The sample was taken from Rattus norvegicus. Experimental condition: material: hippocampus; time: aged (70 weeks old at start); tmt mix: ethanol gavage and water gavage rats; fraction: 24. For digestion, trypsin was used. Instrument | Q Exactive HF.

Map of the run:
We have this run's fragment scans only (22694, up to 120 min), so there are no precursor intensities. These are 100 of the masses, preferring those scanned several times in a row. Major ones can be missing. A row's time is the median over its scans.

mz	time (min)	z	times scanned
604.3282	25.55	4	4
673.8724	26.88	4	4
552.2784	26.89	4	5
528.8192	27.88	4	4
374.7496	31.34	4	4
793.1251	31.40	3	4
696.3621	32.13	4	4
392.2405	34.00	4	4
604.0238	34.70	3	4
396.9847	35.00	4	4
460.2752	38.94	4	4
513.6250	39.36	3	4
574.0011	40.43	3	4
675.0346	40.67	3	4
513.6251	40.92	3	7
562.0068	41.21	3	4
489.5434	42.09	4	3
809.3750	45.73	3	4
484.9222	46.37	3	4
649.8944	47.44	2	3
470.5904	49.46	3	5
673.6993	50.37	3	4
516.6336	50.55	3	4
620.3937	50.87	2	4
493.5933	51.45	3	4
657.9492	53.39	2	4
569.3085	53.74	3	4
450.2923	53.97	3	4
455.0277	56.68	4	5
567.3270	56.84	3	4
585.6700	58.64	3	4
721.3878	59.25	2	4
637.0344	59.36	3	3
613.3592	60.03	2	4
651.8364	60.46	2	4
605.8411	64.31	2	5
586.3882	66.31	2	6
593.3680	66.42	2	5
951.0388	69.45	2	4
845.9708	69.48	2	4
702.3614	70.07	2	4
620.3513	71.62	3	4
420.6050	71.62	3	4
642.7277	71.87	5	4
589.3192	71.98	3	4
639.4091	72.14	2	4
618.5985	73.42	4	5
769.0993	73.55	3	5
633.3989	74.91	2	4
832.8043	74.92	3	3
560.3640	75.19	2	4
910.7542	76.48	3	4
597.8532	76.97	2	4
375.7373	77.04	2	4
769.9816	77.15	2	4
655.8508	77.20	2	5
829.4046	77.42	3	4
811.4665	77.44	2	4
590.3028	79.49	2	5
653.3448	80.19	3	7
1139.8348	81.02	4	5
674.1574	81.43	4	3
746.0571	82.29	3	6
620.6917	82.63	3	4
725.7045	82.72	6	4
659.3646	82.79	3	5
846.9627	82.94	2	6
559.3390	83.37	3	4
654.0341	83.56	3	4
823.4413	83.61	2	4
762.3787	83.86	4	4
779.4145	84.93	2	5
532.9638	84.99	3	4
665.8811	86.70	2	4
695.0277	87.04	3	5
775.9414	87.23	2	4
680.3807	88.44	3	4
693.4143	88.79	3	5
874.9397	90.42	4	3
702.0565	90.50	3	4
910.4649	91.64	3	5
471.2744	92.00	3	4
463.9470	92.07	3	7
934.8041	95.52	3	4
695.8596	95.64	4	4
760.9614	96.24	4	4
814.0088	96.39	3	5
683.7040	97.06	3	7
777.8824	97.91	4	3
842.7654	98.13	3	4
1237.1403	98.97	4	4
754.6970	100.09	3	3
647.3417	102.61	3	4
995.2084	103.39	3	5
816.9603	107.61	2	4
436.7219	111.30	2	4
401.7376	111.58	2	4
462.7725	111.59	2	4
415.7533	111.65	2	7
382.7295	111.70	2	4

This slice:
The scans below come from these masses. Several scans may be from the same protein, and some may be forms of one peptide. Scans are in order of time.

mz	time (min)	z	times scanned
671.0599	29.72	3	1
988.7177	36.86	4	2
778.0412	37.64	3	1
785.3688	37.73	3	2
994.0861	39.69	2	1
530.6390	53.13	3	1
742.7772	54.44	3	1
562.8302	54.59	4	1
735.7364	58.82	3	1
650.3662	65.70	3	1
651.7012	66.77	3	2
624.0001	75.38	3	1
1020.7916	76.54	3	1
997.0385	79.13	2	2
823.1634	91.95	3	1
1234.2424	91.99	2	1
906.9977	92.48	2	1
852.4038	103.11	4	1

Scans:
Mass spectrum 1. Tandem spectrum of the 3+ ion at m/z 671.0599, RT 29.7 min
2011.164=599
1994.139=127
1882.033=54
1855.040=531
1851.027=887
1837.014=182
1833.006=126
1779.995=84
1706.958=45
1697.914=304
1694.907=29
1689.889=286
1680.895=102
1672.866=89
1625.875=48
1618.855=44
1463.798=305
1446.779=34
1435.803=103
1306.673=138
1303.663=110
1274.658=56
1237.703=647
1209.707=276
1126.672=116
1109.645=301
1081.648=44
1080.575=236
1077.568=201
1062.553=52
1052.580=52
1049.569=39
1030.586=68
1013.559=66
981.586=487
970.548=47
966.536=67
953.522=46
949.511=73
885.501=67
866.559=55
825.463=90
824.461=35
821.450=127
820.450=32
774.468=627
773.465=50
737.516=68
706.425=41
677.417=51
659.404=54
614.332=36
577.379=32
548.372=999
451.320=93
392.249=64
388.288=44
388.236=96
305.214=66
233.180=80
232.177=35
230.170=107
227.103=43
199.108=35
Interpretation: [TMTpro]-K[TMTpro]EDQQPEPK[TMTpro]
Estimated probability: 99%
Runners-up: none
Peak assignments: 451.320 is y(1) | 548.372 is y(2) | 677.417 is y(3) | 774.468 is y(4) | 1030.586 is y(6) | 1274.658 is y(8) | 737.516 is b(1) | 866.559 is b(2) | 981.586 is b(3) | 1109.645 is b(4) | 1237.703 is b(5) | 1463.798 is b(7) | 659.404 is y(3)-H2O | 885.501 is y(5)-NH3 | 1013.559 is y(6)-NH3 | 1446.779 is b(7)-NH3 | 1081.648 is a(4) | 1209.707 is a(5) | 1435.803 is a(7) | 2011.164 is prec | 305.214 is cleaved tag

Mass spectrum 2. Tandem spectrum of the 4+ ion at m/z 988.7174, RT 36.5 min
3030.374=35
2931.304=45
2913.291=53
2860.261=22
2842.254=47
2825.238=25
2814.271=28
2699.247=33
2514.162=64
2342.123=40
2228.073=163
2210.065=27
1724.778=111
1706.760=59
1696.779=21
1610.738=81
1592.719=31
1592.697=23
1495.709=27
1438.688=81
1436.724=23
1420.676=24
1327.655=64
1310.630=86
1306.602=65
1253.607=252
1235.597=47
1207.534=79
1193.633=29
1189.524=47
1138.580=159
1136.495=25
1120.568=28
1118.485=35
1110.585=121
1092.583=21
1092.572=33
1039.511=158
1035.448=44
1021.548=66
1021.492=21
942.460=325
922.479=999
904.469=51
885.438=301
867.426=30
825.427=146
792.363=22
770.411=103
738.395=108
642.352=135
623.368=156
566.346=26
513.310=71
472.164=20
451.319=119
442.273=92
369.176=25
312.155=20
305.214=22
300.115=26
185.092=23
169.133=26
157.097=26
Interpretation: [TMTpro]-HAEQN[Deamidated]GPVDGQGDNPGTQAAEHGADTAVPSDGDK[TMTpro]
Estimated probability: 99%
Runners-up: none
Peak assignments: 451.319 is y(1) | 566.346 is y(2) | 623.368 is y(3) | 738.395 is y(4) | 825.427 is y(5) | 922.479 is y(6) | 1021.548 is y(7) | 1092.583 is y(8) | 1193.633 is y(9) | 1436.724 is y(12) | 2228.073 is y(20) | 2342.123 is y(21) | 2514.162 is y(23) | 2699.247 is y(25) | 2814.271 is y(26) | 442.273 is b(1) | 513.310 is b(2) | 642.352 is b(3) | 770.411 is b(4) | 885.438 is b(5) | 942.460 is b(6) | 1039.511 is b(7) | 1138.580 is b(8) | 1253.607 is b(9) | 1310.630 is b(10) | 1438.688 is b(11) | 1495.709 is b(12) | 1610.738 is b(13) | 1724.778 is b(14) | 2860.261 is b(26) | 2931.304 is b(27) | 3030.374 is b(28) | 904.469 is y(6)-H2O | 2210.065 is y(20)-H2O | 867.426 is b(5)-H2O | 1021.492 is b(7)-H2O | 1120.568 is b(8)-H2O | 1235.597 is b(9)-H2O | 1420.676 is b(11)-H2O | 1592.719 is b(13)-H2O | 1706.760 is b(14)-H2O | 2842.254 is b(26)-H2O | 1110.585 is a(8) | 1696.779 is a(14) | 157.097 is PS-CO internal | 185.092 is PS internal | 312.155 is PVD internal | 369.176 is N[Deamidated]GPV internal | 472.164 is PSDGD internal | 305.214 is cleaved tag

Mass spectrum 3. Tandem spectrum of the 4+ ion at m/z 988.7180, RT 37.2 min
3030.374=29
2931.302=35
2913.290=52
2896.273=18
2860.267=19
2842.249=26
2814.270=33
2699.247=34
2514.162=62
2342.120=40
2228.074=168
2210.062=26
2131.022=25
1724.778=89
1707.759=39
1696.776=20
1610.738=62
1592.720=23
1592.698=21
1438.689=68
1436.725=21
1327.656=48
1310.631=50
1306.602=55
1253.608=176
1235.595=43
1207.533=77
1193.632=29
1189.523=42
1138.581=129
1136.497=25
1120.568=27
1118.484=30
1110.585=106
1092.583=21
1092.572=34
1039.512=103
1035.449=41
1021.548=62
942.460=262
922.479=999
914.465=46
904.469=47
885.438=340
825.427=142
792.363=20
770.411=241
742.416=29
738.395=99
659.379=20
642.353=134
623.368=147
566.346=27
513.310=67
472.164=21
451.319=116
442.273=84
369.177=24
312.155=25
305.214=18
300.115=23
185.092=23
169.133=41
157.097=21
Same precursor as scan 2. Recurring here: that scan's y(8), y(9), y(12), y(20), y(21), y(23), y(25) and y(26).
Interpretation: [TMTpro]-HAEQN[Deamidated]GPVDGQGDNPGTQAAEHGADTAVPSDGDK[TMTpro]
Estimated probability: 99%
Runners-up: none
Peak assignments: 451.319 is y(1) | 566.346 is y(2) | 623.368 is y(3) | 738.395 is y(4) | 825.427 is y(5) | 922.479 is y(6) | 1021.548 is y(7) | 1092.583 is y(8) | 1193.632 is y(9) | 1436.725 is y(12) | 2131.022 is y(19) | 2228.074 is y(20) | 2342.120 is y(21) | 2514.162 is y(23) | 2699.247 is y(25) | 2814.270 is y(26) | 442.273 is b(1) | 513.310 is b(2) | 642.353 is b(3) | 770.411 is b(4) | 885.438 is b(5) | 942.460 is b(6) | 1039.512 is b(7) | 1138.581 is b(8) | 1253.608 is b(9) | 1310.631 is b(10) | 1438.689 is b(11) | 1610.738 is b(13) | 1724.778 is b(14) | 2860.267 is b(26) | 2931.302 is b(27) | 3030.374 is b(28) | 904.469 is y(6)-H2O | 2210.062 is y(20)-H2O | 1120.568 is b(8)-H2O | 1235.595 is b(9)-H2O | 1592.720 is b(13)-H2O | 1707.759 is b(14)-NH3 | 2842.249 is b(26)-H2O | 742.416 is a(4) | 914.465 is a(6) | 1110.585 is a(8) | 1696.776 is a(14) | 157.097 is PS-CO internal | 185.092 is PS internal | 312.155 is PVD internal | 369.177 is N[Deamidated]GPV internal | 472.164 is PSDGD internal | 305.214 is cleaved tag

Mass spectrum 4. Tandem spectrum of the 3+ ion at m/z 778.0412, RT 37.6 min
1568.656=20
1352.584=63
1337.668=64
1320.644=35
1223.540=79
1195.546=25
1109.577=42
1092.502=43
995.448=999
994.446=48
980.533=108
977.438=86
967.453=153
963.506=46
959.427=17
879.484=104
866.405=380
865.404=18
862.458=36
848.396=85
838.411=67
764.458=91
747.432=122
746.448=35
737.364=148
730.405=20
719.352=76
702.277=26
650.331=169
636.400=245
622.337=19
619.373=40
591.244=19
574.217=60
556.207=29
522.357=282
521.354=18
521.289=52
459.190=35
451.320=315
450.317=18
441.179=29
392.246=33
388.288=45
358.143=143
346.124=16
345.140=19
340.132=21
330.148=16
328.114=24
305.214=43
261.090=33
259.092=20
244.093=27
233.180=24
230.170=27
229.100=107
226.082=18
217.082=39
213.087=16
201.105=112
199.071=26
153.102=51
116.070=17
Interpretation: [TMTpro]-SEESEEPMETDQNAK[TMTpro]
Estimated probability: 99%
Runners-up: none
Peak assignments: 451.320 is y(1) | 522.357 is y(2) | 636.400 is y(3) | 764.458 is y(4) | 879.484 is y(5) | 980.533 is y(6) | 1109.577 is y(7) | 1337.668 is y(9) | 392.246 is b(1) | 521.289 is b(2) | 650.331 is b(3) | 737.364 is b(4) | 866.405 is b(5) | 995.448 is b(6) | 1092.502 is b(7) | 1223.540 is b(8) | 1352.584 is b(9) | 1568.656 is b(11) | 619.373 is y(3)-NH3 | 746.448 is y(4)-H2O | 747.432 is y(4)-NH3 | 862.458 is y(5)-NH3 | 963.506 is y(6)-NH3 | 1320.644 is y(9)-NH3 | 719.352 is b(4)-H2O | 848.396 is b(5)-H2O | 977.438 is b(6)-H2O | 622.337 is a(3) | 838.411 is a(5) | 967.453 is a(6) | 1195.546 is a(8) | 199.071 is ES-H2O internal | 201.105 is PM-CO internal | 217.082 is ES internal | 229.100 is PM internal | 244.093 is DQ internal | 259.092 is EE internal | 261.090 is ME internal | 328.114 is EES-H2O internal | 340.132 is EPM-H2O internal | 345.140 is TDQ internal | 346.124 is EES internal | 358.143 is EPM internal | 459.190 is PMET internal | 574.217 is PMETD internal | 702.277 is PMETDQ internal | 305.214 is cleaved tag

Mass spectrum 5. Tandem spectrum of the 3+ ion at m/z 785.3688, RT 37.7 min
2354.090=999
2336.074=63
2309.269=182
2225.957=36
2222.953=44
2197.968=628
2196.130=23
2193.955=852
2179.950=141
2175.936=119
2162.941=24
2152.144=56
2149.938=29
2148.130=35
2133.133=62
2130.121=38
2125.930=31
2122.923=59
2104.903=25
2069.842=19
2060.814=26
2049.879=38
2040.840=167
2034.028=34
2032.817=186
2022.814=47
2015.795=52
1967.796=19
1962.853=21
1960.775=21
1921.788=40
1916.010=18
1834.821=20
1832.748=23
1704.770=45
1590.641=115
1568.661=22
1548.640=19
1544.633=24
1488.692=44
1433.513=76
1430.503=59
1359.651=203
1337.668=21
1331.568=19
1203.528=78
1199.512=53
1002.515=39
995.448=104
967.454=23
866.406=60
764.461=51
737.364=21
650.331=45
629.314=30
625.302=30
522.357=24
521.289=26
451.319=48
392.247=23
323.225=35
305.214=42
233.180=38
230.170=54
Against scan 4, this peptide measures about 21.98 Da heavier. Shared peaks include scan 4's b(2), b(3), b(4), b(5), b(6), y(1), y(2) and y(4). Moved by the same mass: that scan's b(11) to 1590.641, y(6) to 1002.515, y(9) to 1359.651.
Interpretation: [TMTpro]-SEESEEPMETDQNAK[TMTpro] with a sodium ion in place of a proton (+21.982 Da); the site is not settled
Estimated probability: 90%
Runners-up: none
Peak assignments: 451.319 is y(1) | 522.357 is y(2) | 764.461 is y(4) | 1002.515 is y(6) | 1359.651 is y(9) | 1488.692 is y(10) | 1704.770 is y(12) | 1962.853 is y(14) | 392.247 is b(1) | 521.289 is b(2) | 650.331 is b(3) | 737.364 is b(4) | 866.406 is b(5) | 995.448 is b(6) | 1590.641 is b(11) | 1832.748 is b(13) | 967.454 is a(6) | 2354.090 is prec | 305.214 is cleaved tag

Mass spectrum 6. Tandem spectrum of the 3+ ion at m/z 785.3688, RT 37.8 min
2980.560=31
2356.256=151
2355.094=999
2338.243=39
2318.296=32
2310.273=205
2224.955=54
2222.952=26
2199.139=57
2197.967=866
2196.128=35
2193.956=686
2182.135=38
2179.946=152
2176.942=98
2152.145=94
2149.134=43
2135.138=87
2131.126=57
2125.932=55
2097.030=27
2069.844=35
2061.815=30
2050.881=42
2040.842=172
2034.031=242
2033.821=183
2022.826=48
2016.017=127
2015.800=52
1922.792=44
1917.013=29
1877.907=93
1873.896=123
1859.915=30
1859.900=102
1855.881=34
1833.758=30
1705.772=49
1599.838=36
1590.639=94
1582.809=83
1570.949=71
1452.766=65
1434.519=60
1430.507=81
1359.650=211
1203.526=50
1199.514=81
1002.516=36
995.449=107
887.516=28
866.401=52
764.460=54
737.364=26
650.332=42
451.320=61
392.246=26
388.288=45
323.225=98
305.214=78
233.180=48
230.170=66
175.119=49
Interpretation: [TMTpro]-SEESEEPMETDQNAK[TMTpro] with a sodium ion in place of a proton (+21.982 Da); the site is not settled
Estimated probability: 40%
Runners-up: something else (confidence 60%)
Peak assignments: 451.320 is y(1) | 764.460 is y(4) | 1002.516 is y(6) | 1359.650 is y(9) | 392.246 is b(1) | 650.332 is b(3) | 737.364 is b(4) | 866.401 is b(5) | 995.449 is b(6) | 1590.639 is b(11) | 305.214 is cleaved tag

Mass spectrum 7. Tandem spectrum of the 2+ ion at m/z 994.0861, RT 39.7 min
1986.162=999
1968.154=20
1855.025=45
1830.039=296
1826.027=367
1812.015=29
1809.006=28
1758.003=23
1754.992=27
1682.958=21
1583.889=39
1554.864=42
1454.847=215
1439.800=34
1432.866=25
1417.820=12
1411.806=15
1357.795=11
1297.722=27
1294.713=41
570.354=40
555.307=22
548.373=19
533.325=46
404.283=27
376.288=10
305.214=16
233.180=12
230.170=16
Interpretation: [TMTpro]-VEPPK[TMTpro]EEPK[TMTpro] + a sodium ion in place of a proton (+21.982 Da) (site open)
Estimated probability: 90%
Runners-up: none
Peak assignments: 548.373 is y(2) | 1357.795 is y(6) | 1454.847 is y(7) | 1583.889 is y(8) | 404.283 is b(1) | 533.325 is b(2) | 1439.800 is b(7) | 376.288 is a(1) | 1411.806 is a(7) | 305.214 is cleaved tag

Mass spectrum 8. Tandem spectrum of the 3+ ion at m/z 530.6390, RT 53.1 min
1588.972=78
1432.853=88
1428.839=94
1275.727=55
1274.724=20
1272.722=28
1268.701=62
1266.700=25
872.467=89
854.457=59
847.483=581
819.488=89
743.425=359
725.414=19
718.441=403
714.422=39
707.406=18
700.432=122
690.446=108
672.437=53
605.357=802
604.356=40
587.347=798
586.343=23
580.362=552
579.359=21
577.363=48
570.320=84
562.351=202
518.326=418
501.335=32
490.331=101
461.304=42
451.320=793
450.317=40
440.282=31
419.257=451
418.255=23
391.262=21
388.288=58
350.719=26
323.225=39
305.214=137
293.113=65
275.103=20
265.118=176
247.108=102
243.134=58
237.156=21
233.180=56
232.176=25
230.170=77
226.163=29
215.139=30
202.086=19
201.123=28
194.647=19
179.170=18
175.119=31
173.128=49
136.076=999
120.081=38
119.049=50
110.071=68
Interpretation: [TMTpro]-NVSLEYEK[TMTpro]
Estimated probability: 99%
Runners-up: none
Peak assignments: 451.320 is y(1) | 226.163 is y(1)++ | 580.362 is y(2) | 743.425 is y(3) | 872.467 is y(4) | 419.257 is b(1) | 518.326 is b(2) | 605.357 is b(3) | 718.441 is b(4) | 847.483 is b(5) | 562.351 is y(2)-H2O | 725.414 is y(3)-H2O | 854.457 is y(4)-H2O | 587.347 is b(3)-H2O | 700.432 is b(4)-H2O | 391.262 is a(1) | 490.331 is a(2) | 577.363 is a(3) | 690.446 is a(4) | 819.488 is a(5) | 173.128 is SL-CO internal | 201.123 is SL internal | 215.139 is LE-CO internal | 243.134 is LE internal | 265.118 is EY-CO internal | 275.103 is EY-H2O internal | 293.113 is EY internal | 136.076 is immonium Y | 305.214 is cleaved tag

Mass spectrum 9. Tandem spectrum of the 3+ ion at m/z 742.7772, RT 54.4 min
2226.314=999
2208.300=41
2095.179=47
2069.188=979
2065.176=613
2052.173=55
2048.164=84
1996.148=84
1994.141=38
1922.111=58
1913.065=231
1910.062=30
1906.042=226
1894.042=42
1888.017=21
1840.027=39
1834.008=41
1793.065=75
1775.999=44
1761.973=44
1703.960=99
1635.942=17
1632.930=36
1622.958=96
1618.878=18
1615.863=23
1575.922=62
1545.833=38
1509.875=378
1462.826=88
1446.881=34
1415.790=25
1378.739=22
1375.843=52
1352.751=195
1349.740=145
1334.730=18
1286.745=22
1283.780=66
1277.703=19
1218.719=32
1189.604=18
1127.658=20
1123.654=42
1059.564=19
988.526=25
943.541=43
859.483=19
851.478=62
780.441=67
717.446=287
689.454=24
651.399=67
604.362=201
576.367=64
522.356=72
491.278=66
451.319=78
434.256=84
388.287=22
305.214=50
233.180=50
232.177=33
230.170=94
Interpretation: [TMTpro]-EGILPEK[TMTpro]AEEAK[TMTpro]
Estimated probability: 99%
Runners-up: none
Peak assignments: 451.319 is y(1) | 522.356 is y(2) | 651.399 is y(3) | 780.441 is y(4) | 851.478 is y(5) | 1283.780 is y(6) | 1509.875 is y(8) | 1622.958 is y(9) | 1793.065 is y(11) | 434.256 is b(1) | 491.278 is b(2) | 604.362 is b(3) | 717.446 is b(4) | 943.541 is b(6) | 1375.843 is b(7) | 1446.881 is b(8) | 1575.922 is b(9) | 1775.999 is b(11) | 576.367 is a(3) | 689.454 is a(4) | 2226.314 is prec | 859.483 is PEK[TMTpro]AE internal | 988.526 is PEK[TMTpro]AEE internal | 305.214 is cleaved tag

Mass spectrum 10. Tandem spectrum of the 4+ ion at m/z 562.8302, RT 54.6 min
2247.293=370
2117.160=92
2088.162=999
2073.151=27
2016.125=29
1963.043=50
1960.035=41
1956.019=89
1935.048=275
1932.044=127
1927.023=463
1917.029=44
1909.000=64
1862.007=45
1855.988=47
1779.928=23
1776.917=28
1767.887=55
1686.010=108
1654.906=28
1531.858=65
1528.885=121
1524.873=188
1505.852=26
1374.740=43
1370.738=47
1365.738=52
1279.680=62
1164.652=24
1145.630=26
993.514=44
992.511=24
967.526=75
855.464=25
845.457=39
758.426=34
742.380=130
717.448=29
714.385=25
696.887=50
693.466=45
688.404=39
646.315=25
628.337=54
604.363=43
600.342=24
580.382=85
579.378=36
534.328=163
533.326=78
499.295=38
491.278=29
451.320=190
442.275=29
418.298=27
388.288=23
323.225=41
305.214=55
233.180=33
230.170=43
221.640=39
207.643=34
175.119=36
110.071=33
Interpretation: [TMTpro]-EGILPEK[TMTpro]AEEAK[TMTpro] and a sodium ion in place of a proton (+21.982 Da), position not fixed by the fragments
Estimated probability: 40%
Runners-up: something else (confidence 60%)
Peak assignments: 451.320 is y(1) | 1531.858 is y(8) | 491.278 is b(2) | 604.363 is b(3) | 717.448 is b(4) | 305.214 is cleaved tag

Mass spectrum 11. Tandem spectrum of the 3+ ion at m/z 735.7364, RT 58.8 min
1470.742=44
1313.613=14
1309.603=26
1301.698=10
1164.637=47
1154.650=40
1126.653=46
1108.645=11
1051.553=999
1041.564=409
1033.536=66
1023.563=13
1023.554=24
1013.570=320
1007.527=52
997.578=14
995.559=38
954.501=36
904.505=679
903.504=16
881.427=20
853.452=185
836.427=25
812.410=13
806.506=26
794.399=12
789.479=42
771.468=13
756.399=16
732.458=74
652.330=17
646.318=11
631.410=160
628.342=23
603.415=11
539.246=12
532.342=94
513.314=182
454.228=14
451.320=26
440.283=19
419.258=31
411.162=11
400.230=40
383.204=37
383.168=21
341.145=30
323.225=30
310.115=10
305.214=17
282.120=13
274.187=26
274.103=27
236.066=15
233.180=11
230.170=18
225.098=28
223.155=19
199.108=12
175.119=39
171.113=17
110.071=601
Interpretation: [TMTpro]-NLVTGDHIPTPQDLPQR
Estimated probability: 99%
Runners-up: none
Peak assignments: 175.119 is y(1) | 400.230 is y(3) | 513.314 is y(4) | 628.342 is y(5) | 756.399 is y(6) | 853.452 is y(7) | 954.501 is y(8) | 1051.553 is y(9) | 1164.637 is y(10) | 1301.698 is y(11) | 419.258 is b(1) | 532.342 is b(2) | 631.410 is b(3) | 732.458 is b(4) | 789.479 is b(5) | 904.505 is b(6) | 1041.564 is b(7) | 1154.650 is b(8) | 383.204 is y(3)-NH3 | 836.427 is y(7)-NH3 | 1033.536 is y(9)-H2O | 771.468 is b(5)-H2O | 1023.554 is b(7)-H2O | 1007.527 is b(16)-NH3++ | 603.415 is a(3) | 1013.570 is a(7) | 1126.653 is a(8) | 171.113 is PT-CO internal | 199.108 is PT internal | 274.103 is TGD internal | 310.115 is GDH internal | 341.145 is PQD internal | 411.162 is TGDH internal | 454.228 is PQDL internal | 539.246 is PTPQD internal | 652.330 is PTPQDL internal | 110.071 is immonium H | 305.214 is cleaved tag

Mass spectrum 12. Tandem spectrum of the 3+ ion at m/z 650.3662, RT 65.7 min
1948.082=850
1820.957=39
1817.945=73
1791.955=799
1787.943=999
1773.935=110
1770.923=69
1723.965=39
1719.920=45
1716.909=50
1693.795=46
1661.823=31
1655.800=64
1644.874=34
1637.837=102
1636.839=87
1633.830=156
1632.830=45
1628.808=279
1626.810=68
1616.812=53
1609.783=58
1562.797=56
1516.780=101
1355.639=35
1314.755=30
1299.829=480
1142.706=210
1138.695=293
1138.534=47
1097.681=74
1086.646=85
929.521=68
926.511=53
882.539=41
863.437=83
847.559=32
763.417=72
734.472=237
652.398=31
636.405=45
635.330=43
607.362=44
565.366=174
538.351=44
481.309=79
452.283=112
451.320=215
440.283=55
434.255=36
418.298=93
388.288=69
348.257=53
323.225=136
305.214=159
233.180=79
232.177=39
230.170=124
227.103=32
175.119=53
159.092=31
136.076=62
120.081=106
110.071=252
Interpretation: no confident match

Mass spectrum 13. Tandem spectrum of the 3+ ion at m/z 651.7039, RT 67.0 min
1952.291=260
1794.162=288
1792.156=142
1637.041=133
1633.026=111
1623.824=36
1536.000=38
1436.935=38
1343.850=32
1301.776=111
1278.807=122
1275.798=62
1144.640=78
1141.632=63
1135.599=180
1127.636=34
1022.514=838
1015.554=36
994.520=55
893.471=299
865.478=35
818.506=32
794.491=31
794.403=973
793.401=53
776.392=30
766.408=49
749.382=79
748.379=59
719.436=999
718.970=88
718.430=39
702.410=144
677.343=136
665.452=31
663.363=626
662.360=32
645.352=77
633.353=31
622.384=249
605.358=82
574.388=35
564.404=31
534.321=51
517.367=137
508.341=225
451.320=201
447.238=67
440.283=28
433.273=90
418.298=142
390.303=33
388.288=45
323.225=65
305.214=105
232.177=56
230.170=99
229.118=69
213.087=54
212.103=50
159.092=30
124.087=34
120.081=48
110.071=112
Interpretation: [TMTpro]-QTEMVELVPNGK[TMTpro]
Estimated probability: 99%
Runners-up: none
Peak assignments: 451.320 is y(1) | 508.341 is y(2) | 622.384 is y(3) | 719.436 is y(4) | 818.506 is y(5) | 433.273 is b(1) | 534.321 is b(2) | 663.363 is b(3) | 794.403 is b(4) | 893.471 is b(5) | 1022.514 is b(6) | 1135.599 is b(7) | 605.358 is y(3)-NH3 | 702.410 is y(4)-NH3 | 645.352 is b(3)-H2O | 776.392 is b(4)-H2O | 766.408 is a(4) | 865.478 is a(5) | 994.520 is a(6) | 212.103 is PN internal | 229.118 is VE internal | 305.214 is cleaved tag

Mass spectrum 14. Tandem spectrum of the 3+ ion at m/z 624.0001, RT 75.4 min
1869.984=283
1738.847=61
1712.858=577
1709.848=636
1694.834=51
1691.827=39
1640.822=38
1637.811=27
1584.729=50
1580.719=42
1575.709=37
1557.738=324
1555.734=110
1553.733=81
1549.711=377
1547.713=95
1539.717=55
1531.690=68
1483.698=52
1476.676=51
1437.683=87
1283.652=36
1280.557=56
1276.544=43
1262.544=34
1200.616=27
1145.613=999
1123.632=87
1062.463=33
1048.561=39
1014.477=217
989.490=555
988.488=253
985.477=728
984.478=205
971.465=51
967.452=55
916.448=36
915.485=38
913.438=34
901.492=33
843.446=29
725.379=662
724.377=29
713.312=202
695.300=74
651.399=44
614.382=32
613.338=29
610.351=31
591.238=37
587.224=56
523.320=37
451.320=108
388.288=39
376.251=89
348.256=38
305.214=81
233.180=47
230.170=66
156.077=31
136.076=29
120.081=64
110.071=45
Interpretation: [TMTpro]-AFSDPFVEAEK[TMTpro] with a sodium ion in place of a proton (+21.982 Da) (unlocalised)
Estimated probability: 90%
Runners-up: none
Peak assignments: 451.320 is y(1) | 651.399 is y(3) | 901.492 is y(5) | 1048.561 is y(6) | 1145.613 is y(7) | 376.251 is b(1) | 523.320 is b(2) | 610.351 is b(3) | 725.379 is b(4) | 348.256 is a(1) | 1869.984 is prec | 695.300 is PFVE[Cation:Na]AE internal | 120.081 is immonium F | 305.214 is cleaved tag

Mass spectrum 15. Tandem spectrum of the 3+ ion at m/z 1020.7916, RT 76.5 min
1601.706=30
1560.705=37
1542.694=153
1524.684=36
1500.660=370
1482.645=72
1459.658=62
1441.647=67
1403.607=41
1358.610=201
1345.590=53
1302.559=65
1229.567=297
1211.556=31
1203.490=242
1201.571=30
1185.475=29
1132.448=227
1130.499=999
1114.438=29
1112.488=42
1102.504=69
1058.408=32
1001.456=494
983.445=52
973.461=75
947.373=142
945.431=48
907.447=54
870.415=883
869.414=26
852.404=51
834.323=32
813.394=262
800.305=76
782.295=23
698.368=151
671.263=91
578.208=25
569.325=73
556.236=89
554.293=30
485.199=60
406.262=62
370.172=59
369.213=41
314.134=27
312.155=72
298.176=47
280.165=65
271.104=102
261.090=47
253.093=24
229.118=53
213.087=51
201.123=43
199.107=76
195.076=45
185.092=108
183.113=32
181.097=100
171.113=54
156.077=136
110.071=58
Interpretation: [TMTpro]-TYEDGMEVETTPTVAGQFEDADVDH
Estimated probability: 99%
Runners-up: none
Peak assignments: 156.077 is y(1) | 271.104 is y(2) | 370.172 is y(3) | 485.199 is y(4) | 556.236 is y(5) | 671.263 is y(6) | 800.305 is y(7) | 947.373 is y(8) | 1132.448 is y(10) | 1203.490 is y(11) | 1302.559 is y(12) | 1403.607 is y(13) | 1500.660 is y(14) | 1601.706 is y(15) | 406.262 is b(1) | 569.325 is b(2) | 698.368 is b(3) | 813.394 is b(4) | 870.415 is b(5) | 1001.456 is b(6) | 1130.499 is b(7) | 1229.567 is b(8) | 1358.610 is b(9) | 1459.658 is b(10) | 1560.705 is b(11) | 253.093 is y(2)-H2O | 782.295 is y(7)-H2O | 1058.408 is y(9)-NH3 | 1114.438 is y(10)-H2O | 1185.475 is y(11)-H2O | 1482.645 is y(14)-H2O | 852.404 is b(5)-H2O | 983.445 is b(6)-H2O | 1112.488 is b(7)-H2O | 1211.556 is b(8)-H2O | 1441.647 is b(10)-H2O | 1542.694 is b(11)-H2O | 973.461 is a(6) | 1102.504 is a(7) | 1201.571 is a(8) | 171.113 is VA internal | 181.097 is TP-H2O internal | 183.113 is TV-H2O internal | 199.107 is TP internal | 201.123 is TV internal | 229.118 is EV internal | 261.090 is ME internal | 280.165 is PTV-H2O internal | 298.176 is PTV internal | 369.213 is PTVA internal | 554.293 is PTVAGQ internal | 110.071 is immonium H

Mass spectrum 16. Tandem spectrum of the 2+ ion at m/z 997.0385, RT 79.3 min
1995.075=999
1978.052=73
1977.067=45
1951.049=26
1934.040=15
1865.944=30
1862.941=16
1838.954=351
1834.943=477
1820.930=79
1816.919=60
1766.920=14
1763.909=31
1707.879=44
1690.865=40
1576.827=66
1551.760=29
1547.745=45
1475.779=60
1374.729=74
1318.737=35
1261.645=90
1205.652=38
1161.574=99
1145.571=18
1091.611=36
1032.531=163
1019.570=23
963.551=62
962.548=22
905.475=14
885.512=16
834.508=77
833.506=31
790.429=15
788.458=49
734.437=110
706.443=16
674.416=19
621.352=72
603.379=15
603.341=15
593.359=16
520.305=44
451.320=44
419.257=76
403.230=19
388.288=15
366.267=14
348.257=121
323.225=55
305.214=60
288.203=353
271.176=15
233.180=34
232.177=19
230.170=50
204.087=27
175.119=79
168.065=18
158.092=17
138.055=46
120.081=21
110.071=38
Interpretation: [TMTpro]-NTTLVEGANLC[Carbamidomethyl]LDLR
Estimated probability: 99%
Runners-up: none
Peak assignments: 175.119 is y(1) | 288.203 is y(2) | 403.230 is y(3) | 419.257 is b(1) | 520.305 is b(2) | 621.352 is b(3) | 734.437 is b(4) | 833.506 is b(5) | 962.548 is b(6) | 1019.570 is b(7) | 158.092 is y(1)-NH3 | 271.176 is y(2)-NH3 | 603.341 is b(3)-H2O | 593.359 is a(3) | 706.443 is a(4) | 305.214 is cleaved tag

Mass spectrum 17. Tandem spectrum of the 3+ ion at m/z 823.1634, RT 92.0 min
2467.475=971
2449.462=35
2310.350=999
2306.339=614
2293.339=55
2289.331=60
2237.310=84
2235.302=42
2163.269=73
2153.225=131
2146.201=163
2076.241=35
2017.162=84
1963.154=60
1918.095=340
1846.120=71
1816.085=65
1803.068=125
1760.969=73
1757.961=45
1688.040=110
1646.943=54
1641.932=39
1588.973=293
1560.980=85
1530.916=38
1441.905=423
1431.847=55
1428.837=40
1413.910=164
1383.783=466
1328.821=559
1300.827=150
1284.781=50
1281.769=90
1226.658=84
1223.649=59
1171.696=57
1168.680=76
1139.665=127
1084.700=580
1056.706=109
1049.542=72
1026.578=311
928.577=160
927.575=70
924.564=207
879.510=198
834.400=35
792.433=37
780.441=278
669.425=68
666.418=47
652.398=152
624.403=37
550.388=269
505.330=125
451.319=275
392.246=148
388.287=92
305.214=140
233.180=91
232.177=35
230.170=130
Interpretation: [TMTpro]-SIFK[TMTpro]PFIFVDDVK[TMTpro]
Estimated probability: 99%
Runners-up: none
Peak assignments: 451.319 is y(1) | 550.388 is y(2) | 780.441 is y(4) | 879.510 is y(5) | 1026.578 is y(6) | 1139.665 is y(7) | 1383.783 is y(9) | 1816.085 is y(10) | 1963.154 is y(11) | 2076.241 is y(12) | 392.246 is b(1) | 505.330 is b(2) | 652.398 is b(3) | 1084.700 is b(4) | 1328.821 is b(6) | 1441.905 is b(7) | 1588.973 is b(8) | 1688.040 is b(9) | 1803.068 is b(10) | 1918.095 is b(11) | 2017.162 is b(12) | 624.403 is a(3) | 1056.706 is a(4) | 1300.827 is a(6) | 1413.910 is a(7) | 1560.980 is a(8) | 2467.475 is prec | 305.214 is cleaved tag

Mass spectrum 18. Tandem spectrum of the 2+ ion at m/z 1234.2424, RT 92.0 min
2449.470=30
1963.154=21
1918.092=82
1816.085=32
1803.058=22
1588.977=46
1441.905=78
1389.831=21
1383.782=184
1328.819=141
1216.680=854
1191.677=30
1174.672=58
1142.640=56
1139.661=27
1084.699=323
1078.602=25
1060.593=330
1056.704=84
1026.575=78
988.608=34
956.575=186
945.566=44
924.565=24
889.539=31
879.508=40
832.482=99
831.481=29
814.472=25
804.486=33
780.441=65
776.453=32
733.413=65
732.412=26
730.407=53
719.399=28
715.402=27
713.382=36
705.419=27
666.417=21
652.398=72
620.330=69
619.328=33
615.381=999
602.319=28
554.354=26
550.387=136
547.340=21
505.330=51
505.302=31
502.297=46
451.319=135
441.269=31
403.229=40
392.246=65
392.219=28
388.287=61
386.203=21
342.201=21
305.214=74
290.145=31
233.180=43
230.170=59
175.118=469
Same neutral mass as scan 17, at another charge and at about the same time. Recurring here: scan 17's y(2), y(4), y(5), y(6), y(7), y(9), y(10) and y(11).
Interpretation: [TMTpro]-SIFK[TMTpro]PFIFVDDVK[TMTpro]
Estimated probability: 99%
Runners-up: none
Peak assignments: 451.319 is y(1) | 550.387 is y(2) | 780.441 is y(4) | 879.508 is y(5) | 1026.575 is y(6) | 1139.661 is y(7) | 1383.782 is y(9) | 1816.085 is y(10) | 1963.154 is y(11) | 392.246 is b(1) | 505.330 is b(2) | 652.398 is b(3) | 1084.699 is b(4) | 1328.819 is b(6) | 1441.905 is b(7) | 1588.977 is b(8) | 1803.058 is b(10) | 1918.092 is b(11) | 1056.704 is a(4) | 305.214 is cleaved tag

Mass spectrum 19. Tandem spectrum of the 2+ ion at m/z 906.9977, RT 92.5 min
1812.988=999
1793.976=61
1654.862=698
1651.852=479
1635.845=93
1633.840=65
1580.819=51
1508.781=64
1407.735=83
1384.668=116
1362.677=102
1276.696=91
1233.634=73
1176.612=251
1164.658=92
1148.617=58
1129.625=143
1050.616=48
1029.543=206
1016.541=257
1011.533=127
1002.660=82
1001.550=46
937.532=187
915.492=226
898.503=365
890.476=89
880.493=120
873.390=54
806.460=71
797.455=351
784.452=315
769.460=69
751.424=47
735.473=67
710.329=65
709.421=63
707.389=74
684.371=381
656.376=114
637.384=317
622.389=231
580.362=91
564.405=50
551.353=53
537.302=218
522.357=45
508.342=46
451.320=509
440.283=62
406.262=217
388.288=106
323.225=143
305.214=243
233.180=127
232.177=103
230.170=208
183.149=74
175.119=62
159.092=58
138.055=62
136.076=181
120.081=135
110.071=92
Interpretation: [TMTpro]-TMFLTMFGEK[TMTpro]
Estimated probability: 99%
Runners-up: none
Peak assignments: 451.320 is y(1) | 580.362 is y(2) | 637.384 is y(3) | 784.452 is y(4) | 915.492 is y(5) | 1016.541 is y(6) | 1129.625 is y(7) | 1276.696 is y(8) | 1407.735 is y(9) | 406.262 is b(1) | 537.302 is b(2) | 684.371 is b(3) | 797.455 is b(4) | 898.503 is b(5) | 1029.543 is b(6) | 1176.612 is b(7) | 1233.634 is b(8) | 1362.677 is b(9) | 880.493 is b(5)-H2O | 1011.533 is b(6)-H2O | 656.376 is a(3) | 769.460 is a(4) | 1001.550 is a(6) | 1148.617 is a(7) | 1812.988 is prec | 120.081 is immonium F | 305.214 is cleaved tag

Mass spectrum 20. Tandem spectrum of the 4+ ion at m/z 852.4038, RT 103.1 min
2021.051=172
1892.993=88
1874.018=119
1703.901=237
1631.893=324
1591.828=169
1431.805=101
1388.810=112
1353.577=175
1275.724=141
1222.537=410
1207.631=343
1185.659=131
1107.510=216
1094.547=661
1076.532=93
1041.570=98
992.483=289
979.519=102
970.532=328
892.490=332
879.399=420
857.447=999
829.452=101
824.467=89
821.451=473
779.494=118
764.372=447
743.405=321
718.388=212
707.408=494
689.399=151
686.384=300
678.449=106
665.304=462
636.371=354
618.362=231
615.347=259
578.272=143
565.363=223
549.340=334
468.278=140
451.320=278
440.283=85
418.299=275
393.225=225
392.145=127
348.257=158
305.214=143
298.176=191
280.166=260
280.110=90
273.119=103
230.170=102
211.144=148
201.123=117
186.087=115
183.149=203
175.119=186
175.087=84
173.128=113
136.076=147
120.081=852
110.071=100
Interpretation: [TMTpro]-LMSANASDLPLSIEC[Carbamidomethyl]FMN[Deamidated]DIDVSGTMNR
Estimated probability: 99%
Runners-up: none
Peak assignments: 175.119 is y(1) | 578.272 is y(5) | 665.304 is y(6) | 764.372 is y(7) | 879.399 is y(8) | 992.483 is y(9) | 1107.510 is y(10) | 1222.537 is y(11) | 1353.577 is y(12) | 418.299 is b(1) | 549.340 is b(2) | 636.371 is b(3) | 707.408 is b(4) | 821.451 is b(5) | 892.490 is b(6) | 979.519 is b(7) | 1094.547 is b(8) | 1207.631 is b(9) | 618.362 is b(3)-H2O | 689.399 is b(4)-H2O | 1076.532 is b(8)-H2O | 173.128 is LS-CO internal | 183.149 is LP-CO internal | 186.087 is AN internal | 201.123 is LS internal | 211.144 is LP internal | 273.119 is SAN internal | 280.166 is PLS-H2O internal | 298.176 is PLS internal | 120.081 is immonium F | 305.214 is cleaved tag

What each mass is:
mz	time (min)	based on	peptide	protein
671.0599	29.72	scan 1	[TMTpro]-K[TMTpro]EDQQPEPK[TMTpro]	Smap1
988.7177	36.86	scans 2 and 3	[TMTpro]-HAEQN[Deamidated]GPVDGQGDNPGTQAAEHGADTAVPSDGDK[TMTpro]	Hspa4
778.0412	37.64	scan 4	[TMTpro]-SEESEEPMETDQNAK[TMTpro]	Hspa4
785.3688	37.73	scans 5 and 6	[TMTpro]-SEESEEPMETDQNAK[TMTpro] plus a sodium ion in place of a proton (+21.982 Da), site not determined	Hspa4
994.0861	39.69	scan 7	[TMTpro]-VEPPK[TMTpro]EEPK[TMTpro] and a sodium ion in place of a proton (+21.982 Da), position not fixed by the fragments	Hspa4
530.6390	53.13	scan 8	[TMTpro]-NVSLEYEK[TMTpro]	Cct6a
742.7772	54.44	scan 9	[TMTpro]-EGILPEK[TMTpro]AEEAK[TMTpro]	Ensa
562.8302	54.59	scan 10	[TMTpro]-EGILPEK[TMTpro]AEEAK[TMTpro] plus a sodium ion in place of a proton (+21.982 Da), site not determined (only a guess)	Ensa, if the peptide is right
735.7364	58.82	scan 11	[TMTpro]-NLVTGDHIPTPQDLPQR	Ensa
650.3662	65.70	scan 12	unknown	-
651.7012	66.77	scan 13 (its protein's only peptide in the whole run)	[TMTpro]-QTEMVELVPNGK[TMTpro]	Slc38a3 (rests on one peptide)
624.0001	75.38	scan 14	[TMTpro]-AFSDPFVEAEK[TMTpro] and a sodium ion in place of a proton (+21.982 Da), position not fixed by the fragments	Hspa4
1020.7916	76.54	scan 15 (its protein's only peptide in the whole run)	[TMTpro]-TYEDGMEVETTPTVAGQFEDADVDH	Clns1a (rests on one peptide)
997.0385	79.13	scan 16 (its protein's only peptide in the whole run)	[TMTpro]-NTTLVEGANLC[Carbamidomethyl]LDLR	Gpm6a (rests on one peptide)
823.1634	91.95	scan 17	[TMTpro]-SIFK[TMTpro]PFIFVDDVK[TMTpro]	Scrn1
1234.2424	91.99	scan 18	[TMTpro]-SIFK[TMTpro]PFIFVDDVK[TMTpro]	Scrn1
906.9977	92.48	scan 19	[TMTpro]-TMFLTMFGEK[TMTpro]	Rlc-a (or a close relative)
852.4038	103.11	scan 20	[TMTpro]-LMSANASDLPLSIEC[Carbamidomethyl]FMN[Deamidated]DIDVSGTMNR	Hspa4

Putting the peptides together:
- Scans 2, 3, 4, 5, 7, 14 and 20: 5 peptides of Heat shock 70 kDa protein 4 (Hspa4, O88600). These scans cover residues 74-84, 276-303, 503-517 and 790-832 of its 840 residues. Scan 6 may belong here too.
- Scans 9 and 11: 2 peptides of Alpha-endosulfine (Ensa, P60841). These scans cover residues 25-36 and 90-106 of its 121 residues. Scan 10 may belong here too.